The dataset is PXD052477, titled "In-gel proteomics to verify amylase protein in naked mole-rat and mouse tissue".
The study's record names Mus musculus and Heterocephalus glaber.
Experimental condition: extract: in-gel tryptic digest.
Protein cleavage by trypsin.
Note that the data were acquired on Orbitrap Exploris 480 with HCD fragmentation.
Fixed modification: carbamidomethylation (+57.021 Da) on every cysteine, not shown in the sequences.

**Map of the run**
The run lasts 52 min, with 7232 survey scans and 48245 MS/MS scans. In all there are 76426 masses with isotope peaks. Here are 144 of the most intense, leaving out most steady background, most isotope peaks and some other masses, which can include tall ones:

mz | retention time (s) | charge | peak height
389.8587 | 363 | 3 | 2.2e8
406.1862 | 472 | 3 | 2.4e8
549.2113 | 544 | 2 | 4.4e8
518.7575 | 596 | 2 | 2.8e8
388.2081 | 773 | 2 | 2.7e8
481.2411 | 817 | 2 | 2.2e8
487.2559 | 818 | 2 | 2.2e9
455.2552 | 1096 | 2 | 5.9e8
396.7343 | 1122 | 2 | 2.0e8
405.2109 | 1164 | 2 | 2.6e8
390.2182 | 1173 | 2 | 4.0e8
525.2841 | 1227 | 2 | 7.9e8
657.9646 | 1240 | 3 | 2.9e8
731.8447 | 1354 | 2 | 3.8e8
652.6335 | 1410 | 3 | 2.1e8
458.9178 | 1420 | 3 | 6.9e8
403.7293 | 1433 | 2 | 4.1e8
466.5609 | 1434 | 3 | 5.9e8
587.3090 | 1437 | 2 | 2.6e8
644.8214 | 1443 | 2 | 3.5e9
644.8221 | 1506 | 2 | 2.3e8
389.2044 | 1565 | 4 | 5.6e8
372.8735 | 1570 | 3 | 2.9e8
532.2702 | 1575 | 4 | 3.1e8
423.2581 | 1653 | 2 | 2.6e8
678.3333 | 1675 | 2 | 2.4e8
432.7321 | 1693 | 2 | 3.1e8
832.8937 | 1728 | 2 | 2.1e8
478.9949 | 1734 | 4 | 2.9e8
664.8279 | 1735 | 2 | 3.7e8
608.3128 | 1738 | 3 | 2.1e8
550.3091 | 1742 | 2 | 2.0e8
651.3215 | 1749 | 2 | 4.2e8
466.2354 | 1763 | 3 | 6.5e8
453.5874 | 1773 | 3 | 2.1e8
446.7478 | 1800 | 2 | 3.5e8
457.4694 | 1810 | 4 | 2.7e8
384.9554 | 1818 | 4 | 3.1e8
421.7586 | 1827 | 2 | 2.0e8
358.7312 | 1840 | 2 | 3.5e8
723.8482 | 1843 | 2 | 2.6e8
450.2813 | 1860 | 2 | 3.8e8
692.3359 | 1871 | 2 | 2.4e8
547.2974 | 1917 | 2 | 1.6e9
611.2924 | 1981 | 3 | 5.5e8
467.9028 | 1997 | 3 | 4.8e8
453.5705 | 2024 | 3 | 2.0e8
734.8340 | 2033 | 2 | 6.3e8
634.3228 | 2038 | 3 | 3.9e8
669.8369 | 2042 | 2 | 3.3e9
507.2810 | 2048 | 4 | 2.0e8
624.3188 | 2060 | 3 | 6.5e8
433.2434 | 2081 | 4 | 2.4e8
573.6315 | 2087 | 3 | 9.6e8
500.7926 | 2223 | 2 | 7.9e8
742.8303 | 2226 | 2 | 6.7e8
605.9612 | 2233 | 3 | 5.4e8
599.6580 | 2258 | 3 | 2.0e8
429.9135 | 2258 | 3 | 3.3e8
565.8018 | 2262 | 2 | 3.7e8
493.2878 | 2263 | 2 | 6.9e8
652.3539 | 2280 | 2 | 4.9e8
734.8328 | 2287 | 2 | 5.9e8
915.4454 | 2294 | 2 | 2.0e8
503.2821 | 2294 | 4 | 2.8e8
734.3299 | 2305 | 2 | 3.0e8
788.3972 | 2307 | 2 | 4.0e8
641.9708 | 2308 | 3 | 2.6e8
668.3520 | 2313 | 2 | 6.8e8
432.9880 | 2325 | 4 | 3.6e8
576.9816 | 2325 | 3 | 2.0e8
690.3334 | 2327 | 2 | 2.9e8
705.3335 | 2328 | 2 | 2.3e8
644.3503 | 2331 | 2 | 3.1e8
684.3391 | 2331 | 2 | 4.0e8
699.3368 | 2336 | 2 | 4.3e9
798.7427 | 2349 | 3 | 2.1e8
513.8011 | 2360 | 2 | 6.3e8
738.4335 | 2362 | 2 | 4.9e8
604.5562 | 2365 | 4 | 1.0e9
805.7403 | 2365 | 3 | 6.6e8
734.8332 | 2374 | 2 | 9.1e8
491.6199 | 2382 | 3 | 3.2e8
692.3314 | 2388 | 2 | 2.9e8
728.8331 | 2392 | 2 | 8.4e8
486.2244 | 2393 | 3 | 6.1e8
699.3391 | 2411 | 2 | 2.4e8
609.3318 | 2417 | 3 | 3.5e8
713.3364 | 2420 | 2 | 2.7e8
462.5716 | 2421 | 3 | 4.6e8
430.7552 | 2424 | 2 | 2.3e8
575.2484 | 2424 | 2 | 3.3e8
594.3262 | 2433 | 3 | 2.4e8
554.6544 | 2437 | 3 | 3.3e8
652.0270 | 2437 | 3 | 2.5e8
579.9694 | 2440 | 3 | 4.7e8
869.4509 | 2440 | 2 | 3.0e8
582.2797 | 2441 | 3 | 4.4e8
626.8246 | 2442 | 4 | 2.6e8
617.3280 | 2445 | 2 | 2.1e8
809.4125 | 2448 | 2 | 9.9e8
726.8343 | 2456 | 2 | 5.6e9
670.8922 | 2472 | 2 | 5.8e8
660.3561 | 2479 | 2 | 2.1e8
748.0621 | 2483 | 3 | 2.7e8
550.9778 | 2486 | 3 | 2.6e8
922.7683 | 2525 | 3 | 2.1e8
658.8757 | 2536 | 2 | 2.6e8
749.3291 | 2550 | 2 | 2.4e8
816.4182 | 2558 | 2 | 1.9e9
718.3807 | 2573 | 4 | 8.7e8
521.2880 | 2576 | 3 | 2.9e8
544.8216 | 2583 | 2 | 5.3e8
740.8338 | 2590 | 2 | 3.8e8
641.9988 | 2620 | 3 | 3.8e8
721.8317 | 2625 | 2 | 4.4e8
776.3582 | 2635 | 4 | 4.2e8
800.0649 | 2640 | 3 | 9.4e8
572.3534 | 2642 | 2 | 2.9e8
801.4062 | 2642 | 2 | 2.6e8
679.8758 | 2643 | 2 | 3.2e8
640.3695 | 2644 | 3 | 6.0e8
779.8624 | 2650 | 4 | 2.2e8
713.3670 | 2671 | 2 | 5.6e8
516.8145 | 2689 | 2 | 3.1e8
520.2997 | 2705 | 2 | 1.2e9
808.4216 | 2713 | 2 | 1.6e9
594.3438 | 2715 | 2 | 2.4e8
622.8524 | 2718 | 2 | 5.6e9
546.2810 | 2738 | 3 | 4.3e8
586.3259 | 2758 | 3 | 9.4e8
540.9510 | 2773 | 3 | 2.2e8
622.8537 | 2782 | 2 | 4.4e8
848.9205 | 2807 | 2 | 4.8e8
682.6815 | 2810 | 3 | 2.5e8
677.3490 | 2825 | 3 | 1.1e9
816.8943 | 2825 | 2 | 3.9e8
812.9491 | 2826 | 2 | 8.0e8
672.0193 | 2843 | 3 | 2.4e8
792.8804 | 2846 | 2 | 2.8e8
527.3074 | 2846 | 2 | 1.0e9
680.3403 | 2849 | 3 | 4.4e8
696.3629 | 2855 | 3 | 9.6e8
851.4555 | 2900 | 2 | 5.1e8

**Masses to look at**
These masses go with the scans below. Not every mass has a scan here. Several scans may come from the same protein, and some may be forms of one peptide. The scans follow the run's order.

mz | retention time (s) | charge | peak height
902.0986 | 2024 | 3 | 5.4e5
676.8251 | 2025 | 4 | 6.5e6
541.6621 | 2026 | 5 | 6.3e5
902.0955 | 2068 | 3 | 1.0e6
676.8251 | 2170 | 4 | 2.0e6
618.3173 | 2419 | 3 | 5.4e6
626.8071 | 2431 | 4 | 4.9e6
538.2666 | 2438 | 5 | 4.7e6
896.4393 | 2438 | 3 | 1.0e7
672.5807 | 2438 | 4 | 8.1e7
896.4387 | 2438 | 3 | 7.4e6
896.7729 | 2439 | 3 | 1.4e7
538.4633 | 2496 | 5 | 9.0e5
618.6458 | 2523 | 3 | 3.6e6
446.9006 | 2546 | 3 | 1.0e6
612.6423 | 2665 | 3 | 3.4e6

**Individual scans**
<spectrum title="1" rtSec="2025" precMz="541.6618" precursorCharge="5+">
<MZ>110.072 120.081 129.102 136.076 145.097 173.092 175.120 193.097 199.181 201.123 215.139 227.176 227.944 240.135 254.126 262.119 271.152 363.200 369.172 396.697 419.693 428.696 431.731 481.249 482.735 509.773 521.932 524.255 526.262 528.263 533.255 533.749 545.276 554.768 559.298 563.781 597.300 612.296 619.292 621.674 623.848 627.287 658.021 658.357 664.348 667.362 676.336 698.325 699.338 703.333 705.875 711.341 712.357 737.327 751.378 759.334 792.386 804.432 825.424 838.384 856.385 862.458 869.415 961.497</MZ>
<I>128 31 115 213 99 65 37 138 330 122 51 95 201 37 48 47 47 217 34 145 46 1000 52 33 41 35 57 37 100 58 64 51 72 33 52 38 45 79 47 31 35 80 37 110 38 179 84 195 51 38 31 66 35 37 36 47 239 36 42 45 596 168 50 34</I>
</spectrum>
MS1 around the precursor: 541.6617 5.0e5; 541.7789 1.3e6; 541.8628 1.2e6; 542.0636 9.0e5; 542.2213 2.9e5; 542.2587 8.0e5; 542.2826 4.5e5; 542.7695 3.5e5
Rank 1: NRPGN(deam)SLEKEVENM(ox)GAHLNAYSTR [favoured]
Source protein: Cytochrome b-c1 complex subunit 1, mitochondrial (LOC101719627, G5AVL7, Heterocephalus glaber), if the peptide is right
Labelled peaks: y1 175.120; y3 363.200; y4 526.262; y5 597.300; y6 711.341; y8 961.497; y8++ 481.249; y10++ 545.276; b2 271.152; b6 627.287; b8 869.415; b10++ 563.781; b19+++ 703.333; b2-NH3 254.126; b5-NH3++ 262.119; b10-H2O++ 554.768; immonium H 110.072; immonium Y 136.076

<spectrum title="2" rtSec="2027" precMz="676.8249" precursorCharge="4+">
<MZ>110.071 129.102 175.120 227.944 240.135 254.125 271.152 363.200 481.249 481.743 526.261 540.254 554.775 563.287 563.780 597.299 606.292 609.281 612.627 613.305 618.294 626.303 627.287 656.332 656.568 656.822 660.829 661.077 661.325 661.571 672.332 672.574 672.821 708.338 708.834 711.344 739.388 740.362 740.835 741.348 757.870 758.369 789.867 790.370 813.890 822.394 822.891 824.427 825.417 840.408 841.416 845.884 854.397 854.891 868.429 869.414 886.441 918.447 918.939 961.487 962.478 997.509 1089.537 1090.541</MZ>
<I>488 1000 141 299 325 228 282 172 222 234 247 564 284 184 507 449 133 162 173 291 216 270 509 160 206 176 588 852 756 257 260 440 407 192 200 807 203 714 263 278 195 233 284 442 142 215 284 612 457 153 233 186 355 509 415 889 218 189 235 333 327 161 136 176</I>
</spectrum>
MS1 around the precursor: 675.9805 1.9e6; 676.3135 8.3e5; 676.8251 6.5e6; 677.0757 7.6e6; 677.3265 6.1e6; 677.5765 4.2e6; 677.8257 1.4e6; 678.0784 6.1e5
Rank 1: NRPGN(deam)SLEKEVENM(ox)GAHLNAYSTR [probable]
Source protein: Cytochrome b-c1 complex subunit 1, mitochondrial (LOC101719627, G5AVL7, Heterocephalus glaber)
Labelled peaks: y1 175.120; y3 363.200; y4 526.261; y5 597.299; y6 711.344; y7 824.427; y8 961.487; y8++ 481.249; y10 1089.537; y14++ 789.867; y15++ 854.397; y16++ 918.447; y16+++ 612.627; b2 271.152; b5 540.254; b6 627.287; b7 740.362; b8 869.414; b9 997.509; b10++ 563.780; y14-CH4SO++ 757.870; y15-CH4SO++ 822.394; y15-NH3++ 845.884; y16-CH4SO++ 886.441; b2-NH3 254.125; b6-H2O 609.281; b10-H2O++ 554.775; a8 841.416; prec-CH4SO++++ 660.829; prec-H2O++++ 672.332; prec-NH3++++ 672.574; immonium H 110.071; prec-CH4SO++++ M+1 661.077; prec-CH4SO++++ M+2 661.325; prec-CH4SO++++ M+3 661.571; prec-NH3++++ M+1 672.821; y14-CH4SO++ M+1 758.369; y14++ M+1 790.370; y15-CH4SO++ M+1 822.891; y15++ M+1 854.891; y10 M+1 1090.541

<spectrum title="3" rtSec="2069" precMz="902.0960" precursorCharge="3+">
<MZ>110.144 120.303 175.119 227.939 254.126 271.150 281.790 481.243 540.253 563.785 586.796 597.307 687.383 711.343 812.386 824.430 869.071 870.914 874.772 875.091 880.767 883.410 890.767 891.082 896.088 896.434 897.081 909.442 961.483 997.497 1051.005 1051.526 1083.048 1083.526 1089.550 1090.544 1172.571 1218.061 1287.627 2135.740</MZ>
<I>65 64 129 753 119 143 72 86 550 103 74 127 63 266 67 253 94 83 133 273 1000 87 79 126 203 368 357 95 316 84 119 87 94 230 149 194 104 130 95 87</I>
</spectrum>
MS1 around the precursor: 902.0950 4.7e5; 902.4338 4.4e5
Same neutral mass as scan 2, at another charge. Shared peaks include that scan's b10++, y1, y5, y6, y7, y8, y8++ and y10.
Rank 1: NRPGN(deam)SLEKEVENM(ox)GAHLNAYSTR [probable]
Source protein: Cytochrome b-c1 complex subunit 1, mitochondrial (LOC101719627, G5AVL7, Heterocephalus glaber)
Labelled peaks: y1 175.119; y5 597.307; y6 711.343; y7 824.430; y8 961.483; y8++ 481.243; y10 1089.550; b2 271.150; b5 540.253; b9 997.497; b10++ 563.785; y16-H2O++ 909.442; b2-NH3 254.126; prec-CH4SO+++ 880.767; prec-H2O+++ 896.088; prec-NH3+++ 896.434; y10 M+1 1090.544

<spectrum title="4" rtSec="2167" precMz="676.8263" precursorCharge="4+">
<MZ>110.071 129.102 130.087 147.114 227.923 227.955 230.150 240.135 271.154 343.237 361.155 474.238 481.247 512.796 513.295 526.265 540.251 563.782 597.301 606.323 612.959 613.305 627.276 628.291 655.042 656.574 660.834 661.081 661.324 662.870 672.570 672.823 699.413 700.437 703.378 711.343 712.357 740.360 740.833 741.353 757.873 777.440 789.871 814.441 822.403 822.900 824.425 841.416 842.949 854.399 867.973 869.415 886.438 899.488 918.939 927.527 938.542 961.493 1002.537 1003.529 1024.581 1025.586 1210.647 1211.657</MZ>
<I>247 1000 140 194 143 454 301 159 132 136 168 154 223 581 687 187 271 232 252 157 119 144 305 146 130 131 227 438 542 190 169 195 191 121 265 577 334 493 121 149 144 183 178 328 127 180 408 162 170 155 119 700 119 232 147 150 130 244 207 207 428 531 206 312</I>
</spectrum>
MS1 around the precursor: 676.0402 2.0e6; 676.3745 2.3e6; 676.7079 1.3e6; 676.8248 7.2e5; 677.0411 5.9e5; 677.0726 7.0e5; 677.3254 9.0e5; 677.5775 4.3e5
Same precursor as scan 2, but 2 min later. Recurring here: that scan's y4, y5, y6, y7, y8, y8++, y14++ and y15++.
Rank 1: NRPGN(deam)SLEKEVENM(ox)GAHLNAYSTR [probable]; else N(deam)RPGNSLEKEVENM(ox)GAHLNAYSTR [outside chance]
The peaks do not settle the modification site.
Source protein: Cytochrome b-c1 complex subunit 1, mitochondrial (LOC101719627, G5AVL7, Heterocephalus glaber)
Labelled peaks (best match): y4 526.265; y5 597.301; y6 711.343; y7 824.425; y8 961.493; y8++ 481.247; y14++ 789.871; y15++ 854.399; b2 271.154; b5 540.251; b6 627.276; b7 740.360; b8 869.415; b10++ 563.782; b11++ 613.305; y14-CH4SO++ 757.873; a8 841.416; prec-NH3++++ 672.570; immonium H 110.071; prec-NH3++++ M+1 672.823

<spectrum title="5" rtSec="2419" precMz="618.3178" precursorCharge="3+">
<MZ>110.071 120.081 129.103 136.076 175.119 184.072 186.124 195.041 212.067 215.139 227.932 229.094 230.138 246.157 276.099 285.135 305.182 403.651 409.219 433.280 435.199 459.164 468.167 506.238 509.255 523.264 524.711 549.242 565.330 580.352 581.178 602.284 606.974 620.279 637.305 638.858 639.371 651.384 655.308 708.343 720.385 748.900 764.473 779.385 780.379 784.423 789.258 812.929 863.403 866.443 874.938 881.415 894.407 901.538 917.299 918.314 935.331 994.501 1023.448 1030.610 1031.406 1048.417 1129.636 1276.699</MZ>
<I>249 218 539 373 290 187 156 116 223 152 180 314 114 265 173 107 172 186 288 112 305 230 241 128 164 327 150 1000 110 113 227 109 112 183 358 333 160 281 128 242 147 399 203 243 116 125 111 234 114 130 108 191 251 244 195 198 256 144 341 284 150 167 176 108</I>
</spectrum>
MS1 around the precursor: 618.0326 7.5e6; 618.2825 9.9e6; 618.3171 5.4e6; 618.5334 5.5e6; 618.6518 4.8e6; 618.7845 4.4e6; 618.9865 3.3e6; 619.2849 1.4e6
Rank 1: NNGAGYFVEHLAFKGTK [secure]
Source protein: Cytochrome b-c1 complex subunit 1, mitochondrial (LOC101719627, G5AVL7, Heterocephalus glaber)
Labelled peaks: y3 305.182; y4 433.280; y5 580.352; y6 651.384; y7 764.473; y8 901.538; y10 1129.636; y10++ 565.330; y11 1276.699; y11++ 638.858; y12++ 720.385; y13++ 748.900; y14++ 784.423; y15++ 812.929; b2 229.094; b12++ 637.305; y1-H2O 129.103; b2-NH3 212.067; immonium H 110.071; immonium F 120.081; immonium Y 136.076

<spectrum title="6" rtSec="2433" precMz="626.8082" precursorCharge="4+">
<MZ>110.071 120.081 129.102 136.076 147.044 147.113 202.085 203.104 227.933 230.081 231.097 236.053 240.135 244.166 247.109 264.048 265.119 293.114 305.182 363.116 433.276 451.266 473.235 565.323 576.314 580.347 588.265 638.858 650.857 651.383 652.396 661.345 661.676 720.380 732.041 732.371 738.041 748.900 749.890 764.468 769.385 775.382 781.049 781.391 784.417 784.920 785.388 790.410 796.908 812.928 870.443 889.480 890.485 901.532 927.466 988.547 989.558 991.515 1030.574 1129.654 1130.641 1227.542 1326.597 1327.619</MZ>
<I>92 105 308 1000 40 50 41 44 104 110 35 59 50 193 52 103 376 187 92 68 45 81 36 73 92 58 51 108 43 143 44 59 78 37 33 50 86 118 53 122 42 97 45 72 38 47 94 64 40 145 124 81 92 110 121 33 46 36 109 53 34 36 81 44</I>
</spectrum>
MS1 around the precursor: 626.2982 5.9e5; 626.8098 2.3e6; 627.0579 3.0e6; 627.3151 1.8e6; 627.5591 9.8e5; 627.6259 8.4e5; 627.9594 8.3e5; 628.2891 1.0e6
Compared with scan 5, the neutral mass is about 651.27 Da heavier. The peaks in common include that scan's y6, y7, y8, y10++, y11++, y13++, y14++ and y15++.
Rank 1: YETEKNN(deam)GAGYFVEHLAFKGTK [secure]
Source protein: Cytochrome b-c1 complex subunit 1, mitochondrial (LOC101719627, G5AVL7, Heterocephalus glaber)
Labelled peaks: y1 147.113; y3 305.182; y4 433.276; y5 580.347; y6 651.383; y7 764.468; y8 901.532; y8++ 451.266; y9 1030.574; y10++ 565.323; y11++ 638.858; y13++ 748.900; y14++ 784.417; y15++ 812.928; y16++ 870.443; y17++ 927.466; y18++ 991.515; y18+++ 661.345; y20+++ 738.041; y21+++ 781.049; b2 293.114; y1-H2O 129.102; a2 265.119; internal ET-CO 203.104; internal ET 231.097; internal TEKN 473.235; immonium H 110.071; immonium F 120.081; immonium Y 136.076; y18+++ M+1 661.676; y14++ M+1 784.920

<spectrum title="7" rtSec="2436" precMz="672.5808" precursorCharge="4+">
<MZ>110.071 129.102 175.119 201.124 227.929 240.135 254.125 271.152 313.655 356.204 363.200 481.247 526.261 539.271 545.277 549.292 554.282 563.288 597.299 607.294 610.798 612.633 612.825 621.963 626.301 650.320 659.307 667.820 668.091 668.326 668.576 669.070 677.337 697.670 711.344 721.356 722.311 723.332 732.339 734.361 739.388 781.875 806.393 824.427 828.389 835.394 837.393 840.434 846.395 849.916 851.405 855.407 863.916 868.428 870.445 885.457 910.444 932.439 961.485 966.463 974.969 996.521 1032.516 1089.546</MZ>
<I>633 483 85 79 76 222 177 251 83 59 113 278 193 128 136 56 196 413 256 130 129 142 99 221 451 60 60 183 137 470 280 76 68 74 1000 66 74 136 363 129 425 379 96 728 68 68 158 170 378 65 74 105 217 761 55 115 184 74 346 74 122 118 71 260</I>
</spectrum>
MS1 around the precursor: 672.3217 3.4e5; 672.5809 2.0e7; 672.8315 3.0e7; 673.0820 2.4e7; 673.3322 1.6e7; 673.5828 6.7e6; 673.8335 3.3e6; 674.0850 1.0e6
Relative to scan 3, the neutral mass is about 16.97 Da lighter. Shared peaks include scan 3's b2, y1, y5, y6, y7, y8, y8++ and y10.
Rank 1: NRPGNSLEKEVENMGAHLNAYSTR [secure]
Source protein: Cytochrome b-c1 complex subunit 1, mitochondrial (LOC101719627, G5AVL7, Heterocephalus glaber)
Labelled peaks: y1 175.119; y3 363.200; y4 526.261; y5 597.299; y6 711.344; y7 824.427; y8 961.485; y8++ 481.247; y9 1032.516; y10 1089.546; y10++ 545.277; y11++ 610.798; y12++ 667.820; y13++ 732.339; y14++ 781.875; y15++ 846.395; y16++ 910.444; y16+++ 607.294; y17++ 974.969; y17+++ 650.320; y22+++ 806.393; b2 271.152; b5 539.271; b6 626.301; b6++ 313.655; b7 739.388; b8 868.428; b9 996.521; b10++ 563.288; b11++ 612.825; b12++ 677.337; b13++ 734.361; b15++ 828.389; b16++ 863.916; b17++ 932.439; b17+++ 621.963; b19+++ 697.670; b20+++ 721.356; y12-NH3++ 659.307; y13-H2O++ 723.332; y15-H2O++ 837.393; y17-NH3++ 966.463; b2-NH3 254.125; b8-NH3 851.405; b10-H2O++ 554.282; b16-NH3++ 855.407; a8 840.434; prec-NH3++++ 668.326; internal SL 201.124; immonium H 110.071; prec-NH3++++ M+1 668.576

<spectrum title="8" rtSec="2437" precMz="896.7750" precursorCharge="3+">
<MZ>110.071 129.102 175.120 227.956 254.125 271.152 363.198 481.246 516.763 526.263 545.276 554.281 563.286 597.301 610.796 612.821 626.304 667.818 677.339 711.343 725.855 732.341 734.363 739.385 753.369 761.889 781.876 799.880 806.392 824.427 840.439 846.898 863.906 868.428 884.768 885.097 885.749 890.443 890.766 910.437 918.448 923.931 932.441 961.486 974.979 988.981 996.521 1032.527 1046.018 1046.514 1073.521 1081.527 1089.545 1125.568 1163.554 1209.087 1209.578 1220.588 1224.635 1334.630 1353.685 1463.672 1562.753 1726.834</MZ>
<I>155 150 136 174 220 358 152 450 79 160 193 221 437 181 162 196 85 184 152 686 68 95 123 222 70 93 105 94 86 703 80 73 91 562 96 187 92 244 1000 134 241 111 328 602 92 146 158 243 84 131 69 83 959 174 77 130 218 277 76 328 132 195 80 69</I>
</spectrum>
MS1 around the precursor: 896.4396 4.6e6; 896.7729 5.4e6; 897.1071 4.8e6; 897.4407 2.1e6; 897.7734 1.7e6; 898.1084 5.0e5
Rank 1: NRPGNSLEKEVENMGAHLNAYSTR selected as M+1 [secure]
Source protein: Cytochrome b-c1 complex subunit 1, mitochondrial (LOC101719627, G5AVL7, Heterocephalus glaber)
Labelled peaks: y1 175.120; y3 363.198; y4 526.263; y5 597.301; y6 711.343; y7 824.427; y8 961.486; y8++ 481.246; y9 1032.527; y9++ 516.763; y10 1089.545; y10++ 545.276; y11 1220.588; y11++ 610.796; y12 1334.630; y12++ 667.818; y13 1463.672; y13++ 732.341; y14 1562.753; y14++ 781.876; y16++ 910.437; y22++ 1209.087; y22+++ 806.392; b2 271.152; b6 626.304; b7 739.385; b8 868.428; b9 996.521; b10 1125.568; b10++ 563.286; b11 1224.635; b11++ 612.821; b12 1353.685; b12++ 677.339; b13++ 734.363; b14++ 799.880; b16 1726.834; b16++ 863.906; b17++ 932.441; b18++ 988.981; b19++ 1046.018; b20++ 1081.527; b2-NH3 254.125; b10-H2O++ 554.281; b13-NH3++ 725.855; b17-NH3++ 923.931; a8 840.439; prec-H2O+++ 890.443; prec-NH3+++ 890.766; immonium H 110.071; b19++ M+1 1046.514; y22++ M+1 1209.578

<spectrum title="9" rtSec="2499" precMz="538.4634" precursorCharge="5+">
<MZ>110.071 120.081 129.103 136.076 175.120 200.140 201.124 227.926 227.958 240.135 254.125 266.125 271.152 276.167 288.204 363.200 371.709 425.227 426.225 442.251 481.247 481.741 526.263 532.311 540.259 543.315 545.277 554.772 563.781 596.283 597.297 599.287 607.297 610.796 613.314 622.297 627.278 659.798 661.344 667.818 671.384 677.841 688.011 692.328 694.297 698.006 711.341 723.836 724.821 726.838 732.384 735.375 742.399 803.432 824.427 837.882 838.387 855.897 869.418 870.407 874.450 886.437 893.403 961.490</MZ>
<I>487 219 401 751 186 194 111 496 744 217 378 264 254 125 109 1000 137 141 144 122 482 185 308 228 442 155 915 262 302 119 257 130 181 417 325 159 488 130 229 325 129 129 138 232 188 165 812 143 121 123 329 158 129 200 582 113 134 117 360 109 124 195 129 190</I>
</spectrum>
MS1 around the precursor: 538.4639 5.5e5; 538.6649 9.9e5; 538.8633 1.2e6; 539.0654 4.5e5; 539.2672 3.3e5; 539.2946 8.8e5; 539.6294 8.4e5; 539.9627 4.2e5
Compared with scan 7, the neutral mass is about 0.99 Da heavier. The peaks in common include that scan's y6, y7, y8, y8++, y10++, y11++, y12++ and y16+++. Moved by the same mass, divided by the ion's charge: scan 7's b5 to 540.259, b6 to 627.278, b8 to 869.418, b10++ to 563.781, b11++ to 613.314.
Rank 1: NRPGN(deam)SLEKEVENMGAHLNAYSTR [secure]
Source protein: Cytochrome b-c1 complex subunit 1, mitochondrial (LOC101719627, G5AVL7, Heterocephalus glaber)
Labelled peaks: y1 175.120; y2 276.167; y3 363.200; y4 526.263; y5 597.297; y6 711.341; y7 824.427; y8 961.490; y8++ 481.247; y10++ 545.277; y11++ 610.796; y12++ 667.818; y16+++ 607.297; y18+++ 688.011; b2 271.152; b4 425.227; b5 540.259; b6 627.278; b8 869.418; b10++ 563.781; b11++ 613.314; b12++ 677.841; b17+++ 622.297; b19+++ 698.006; y15-NH3++ 837.882; b2-NH3 254.125; b10-H2O++ 554.772; b16-NH3++ 855.897; a6 599.287; internal SL 201.124; internal GAH 266.125; immonium H 110.071; immonium Y 136.076; y15-NH3++ M+1 838.387

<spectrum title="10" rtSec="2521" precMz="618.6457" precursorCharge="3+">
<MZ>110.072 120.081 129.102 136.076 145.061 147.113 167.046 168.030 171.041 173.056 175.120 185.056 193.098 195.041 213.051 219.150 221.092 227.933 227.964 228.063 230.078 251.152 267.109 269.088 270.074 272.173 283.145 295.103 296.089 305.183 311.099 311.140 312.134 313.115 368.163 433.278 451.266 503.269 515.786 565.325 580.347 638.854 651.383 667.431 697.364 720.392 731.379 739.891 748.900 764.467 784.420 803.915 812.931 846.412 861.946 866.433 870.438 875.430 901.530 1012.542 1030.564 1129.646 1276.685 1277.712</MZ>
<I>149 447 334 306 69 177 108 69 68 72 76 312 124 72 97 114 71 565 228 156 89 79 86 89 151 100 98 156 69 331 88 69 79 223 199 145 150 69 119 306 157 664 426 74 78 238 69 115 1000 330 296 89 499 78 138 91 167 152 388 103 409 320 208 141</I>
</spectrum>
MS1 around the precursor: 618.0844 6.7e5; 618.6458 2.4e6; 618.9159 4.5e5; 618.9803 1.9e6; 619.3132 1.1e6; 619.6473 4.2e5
Against scan 5, the neutral mass is about 0.98 Da heavier. The peaks in common include that scan's y8, y10, y10++, y11++, y12++, y13++, y14++ and y15++. Shifted by that mass: that scan's b2 to 230.078.
Rank 1: NN(deam)GAGYFVEHLAFKGTK [probable]
Source protein: Cytochrome b-c1 complex subunit 1, mitochondrial (LOC101719627, G5AVL7, Heterocephalus glaber)
Labelled peaks: y1 147.113; y3 305.183; y4 433.278; y5 580.347; y6 651.383; y7 764.467; y8 901.530; y8++ 451.266; y9 1030.564; y9++ 515.786; y10 1129.646; y10++ 565.325; y11++ 638.854; y12++ 720.392; y13++ 748.900; y14++ 784.420; y15++ 812.931; y16++ 870.438; b2 230.078; y1-H2O 129.102; y13-H2O++ 739.891; y15-H2O++ 803.915; b2-NH3 213.051; b3-H2O 269.088; b3-NH3 270.074; internal N(deam)G-CO 145.061; internal N(deam)G 173.056; internal GY-CO 193.098; internal GY 221.092; internal HL 251.152; internal EH 267.109; internal YF-CO 283.145; internal YF 311.140; internal GYF 368.163; immonium H 110.072; immonium F 120.081; immonium Y 136.076

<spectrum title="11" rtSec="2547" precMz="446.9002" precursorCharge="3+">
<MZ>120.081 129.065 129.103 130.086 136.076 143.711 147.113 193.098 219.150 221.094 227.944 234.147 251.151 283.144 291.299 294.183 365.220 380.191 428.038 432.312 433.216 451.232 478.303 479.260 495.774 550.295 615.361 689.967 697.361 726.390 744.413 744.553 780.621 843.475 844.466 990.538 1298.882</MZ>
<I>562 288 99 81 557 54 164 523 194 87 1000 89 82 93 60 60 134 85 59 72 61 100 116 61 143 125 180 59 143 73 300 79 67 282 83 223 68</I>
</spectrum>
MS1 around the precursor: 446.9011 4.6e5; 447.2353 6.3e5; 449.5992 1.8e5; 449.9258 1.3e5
Rank 1: GAGYFVEHLAFK [secure]
Source protein: Cytochrome b-c1 complex subunit 1, mitochondrial (LOC101719627, G5AVL7, Heterocephalus glaber)
Labelled peaks: y1 147.113; y2 294.183; y3 365.220; y4 478.303; y5 615.361; y6 744.413; y7 843.475; y8 990.538; y8++ 495.774; b2 129.065; y1-H2O 129.103; y1-NH3 130.086; y6-H2O 726.390; internal GY-CO 193.098; internal GY 221.094; internal HL 251.151; internal EHL 380.191; internal EHLA 451.232; internal VEHL 479.260; immonium F 120.081; immonium Y 136.076

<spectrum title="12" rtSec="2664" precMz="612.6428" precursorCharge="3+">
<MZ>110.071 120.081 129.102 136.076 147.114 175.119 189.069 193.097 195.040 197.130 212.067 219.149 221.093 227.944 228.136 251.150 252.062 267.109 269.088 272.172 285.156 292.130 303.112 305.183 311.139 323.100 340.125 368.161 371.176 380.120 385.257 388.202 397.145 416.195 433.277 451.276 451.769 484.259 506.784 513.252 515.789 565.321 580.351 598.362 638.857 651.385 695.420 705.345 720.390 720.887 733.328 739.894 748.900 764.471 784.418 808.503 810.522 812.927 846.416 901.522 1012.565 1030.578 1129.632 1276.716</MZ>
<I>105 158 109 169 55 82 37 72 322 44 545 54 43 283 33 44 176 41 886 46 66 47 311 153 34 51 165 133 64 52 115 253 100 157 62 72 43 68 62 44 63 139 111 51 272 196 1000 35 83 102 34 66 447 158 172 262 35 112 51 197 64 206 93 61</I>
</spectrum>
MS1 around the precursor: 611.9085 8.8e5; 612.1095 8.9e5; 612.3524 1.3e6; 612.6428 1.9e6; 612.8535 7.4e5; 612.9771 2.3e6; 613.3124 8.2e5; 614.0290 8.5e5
Rank 1: N(-nh3)NGAGYFVEHLAFKGTK [outside chance]; else NN(-nh3)GAGYFVEHLAFKGTK [outside chance]
The peaks do not settle the modification site.
Source protein: Cytochrome b-c1 complex subunit 1, mitochondrial (LOC101719627, G5AVL7, Heterocephalus glaber), if the peptide is right
Labelled peaks (best match): y1 147.114; y3 305.183; y4 433.277; y5 580.351; y6 651.385; y7 764.471; y8 901.522; y9 1030.578; y9++ 515.789; y10 1129.632; y10++ 565.321; y11 1276.716; y11++ 638.857; y12++ 720.390; y13++ 748.900; y14++ 784.418; y15++ 812.927; b2 212.067; b3 269.088; b4 340.125; b5 397.145; y1-H2O 129.102; y9-H2O 1012.565; y9-H2O++ 506.784; y13-H2O++ 739.894; b2-NH3 195.040; b3-NH3 252.062; b4-NH3 323.100; b5-NH3 380.120; internal GY-CO 193.097; internal GY 221.093; internal HL 251.150; internal EH 267.109; internal AGY 292.130; internal YF 311.139; internal GYF 368.161; immonium H 110.071; immonium F 120.081; immonium Y 136.076; y12++ M+1 720.887

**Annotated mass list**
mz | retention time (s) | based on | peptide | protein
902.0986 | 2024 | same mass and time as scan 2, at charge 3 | NRPGN(deam)SLEKEVENM(ox)GAHLNAYSTR | Cytochrome b-c1 complex subunit 1, mitochondrial (G5AVL7)
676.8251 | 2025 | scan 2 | NRPGN(deam)SLEKEVENM(ox)GAHLNAYSTR | Cytochrome b-c1 complex subunit 1, mitochondrial (G5AVL7)
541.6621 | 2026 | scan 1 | NRPGN(deam)SLEKEVENM(ox)GAHLNAYSTR (uncertain) | Cytochrome b-c1 complex subunit 1, mitochondrial (G5AVL7), if the peptide is right
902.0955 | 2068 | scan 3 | NRPGN(deam)SLEKEVENM(ox)GAHLNAYSTR | Cytochrome b-c1 complex subunit 1, mitochondrial (G5AVL7)
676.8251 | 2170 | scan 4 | NRPGN(deam)SLEKEVENM(ox)GAHLNAYSTR (site uncertain) | Cytochrome b-c1 complex subunit 1, mitochondrial (G5AVL7)
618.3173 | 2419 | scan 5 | NNGAGYFVEHLAFKGTK | Cytochrome b-c1 complex subunit 1, mitochondrial (G5AVL7)
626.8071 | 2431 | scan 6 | YETEKNN(deam)GAGYFVEHLAFKGTK | Cytochrome b-c1 complex subunit 1, mitochondrial (G5AVL7)
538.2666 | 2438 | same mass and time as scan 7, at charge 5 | NRPGNSLEKEVENMGAHLNAYSTR | Cytochrome b-c1 complex subunit 1, mitochondrial (G5AVL7)
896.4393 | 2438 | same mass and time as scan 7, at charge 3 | NRPGNSLEKEVENMGAHLNAYSTR | Cytochrome b-c1 complex subunit 1, mitochondrial (G5AVL7)
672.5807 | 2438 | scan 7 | NRPGNSLEKEVENMGAHLNAYSTR | Cytochrome b-c1 complex subunit 1, mitochondrial (G5AVL7)
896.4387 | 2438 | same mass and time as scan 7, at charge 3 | NRPGNSLEKEVENMGAHLNAYSTR | Cytochrome b-c1 complex subunit 1, mitochondrial (G5AVL7)
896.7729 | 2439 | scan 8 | NRPGNSLEKEVENMGAHLNAYSTR selected as M+1 | Cytochrome b-c1 complex subunit 1, mitochondrial (G5AVL7)
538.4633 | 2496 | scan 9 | NRPGN(deam)SLEKEVENMGAHLNAYSTR | Cytochrome b-c1 complex subunit 1, mitochondrial (G5AVL7)
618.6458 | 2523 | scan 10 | NN(deam)GAGYFVEHLAFKGTK | Cytochrome b-c1 complex subunit 1, mitochondrial (G5AVL7)
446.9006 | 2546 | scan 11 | GAGYFVEHLAFK | Cytochrome b-c1 complex subunit 1, mitochondrial (G5AVL7)
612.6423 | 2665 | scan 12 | N(-nh3)NGAGYFVEHLAFKGTK (only a guess) | Cytochrome b-c1 complex subunit 1, mitochondrial (G5AVL7), if the peptide is right

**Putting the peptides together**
- Scans 2, 3, 4, 5, 6, 7, 8, 9, 10 and 11: 4 peptides of Cytochrome b-c1 complex subunit 1, mitochondrial (LOC101719627, G5AVL7, Heterocephalus glaber). These scans cover residues 81-126 of its 480 residues. Scans 1 and 12 may belong here too.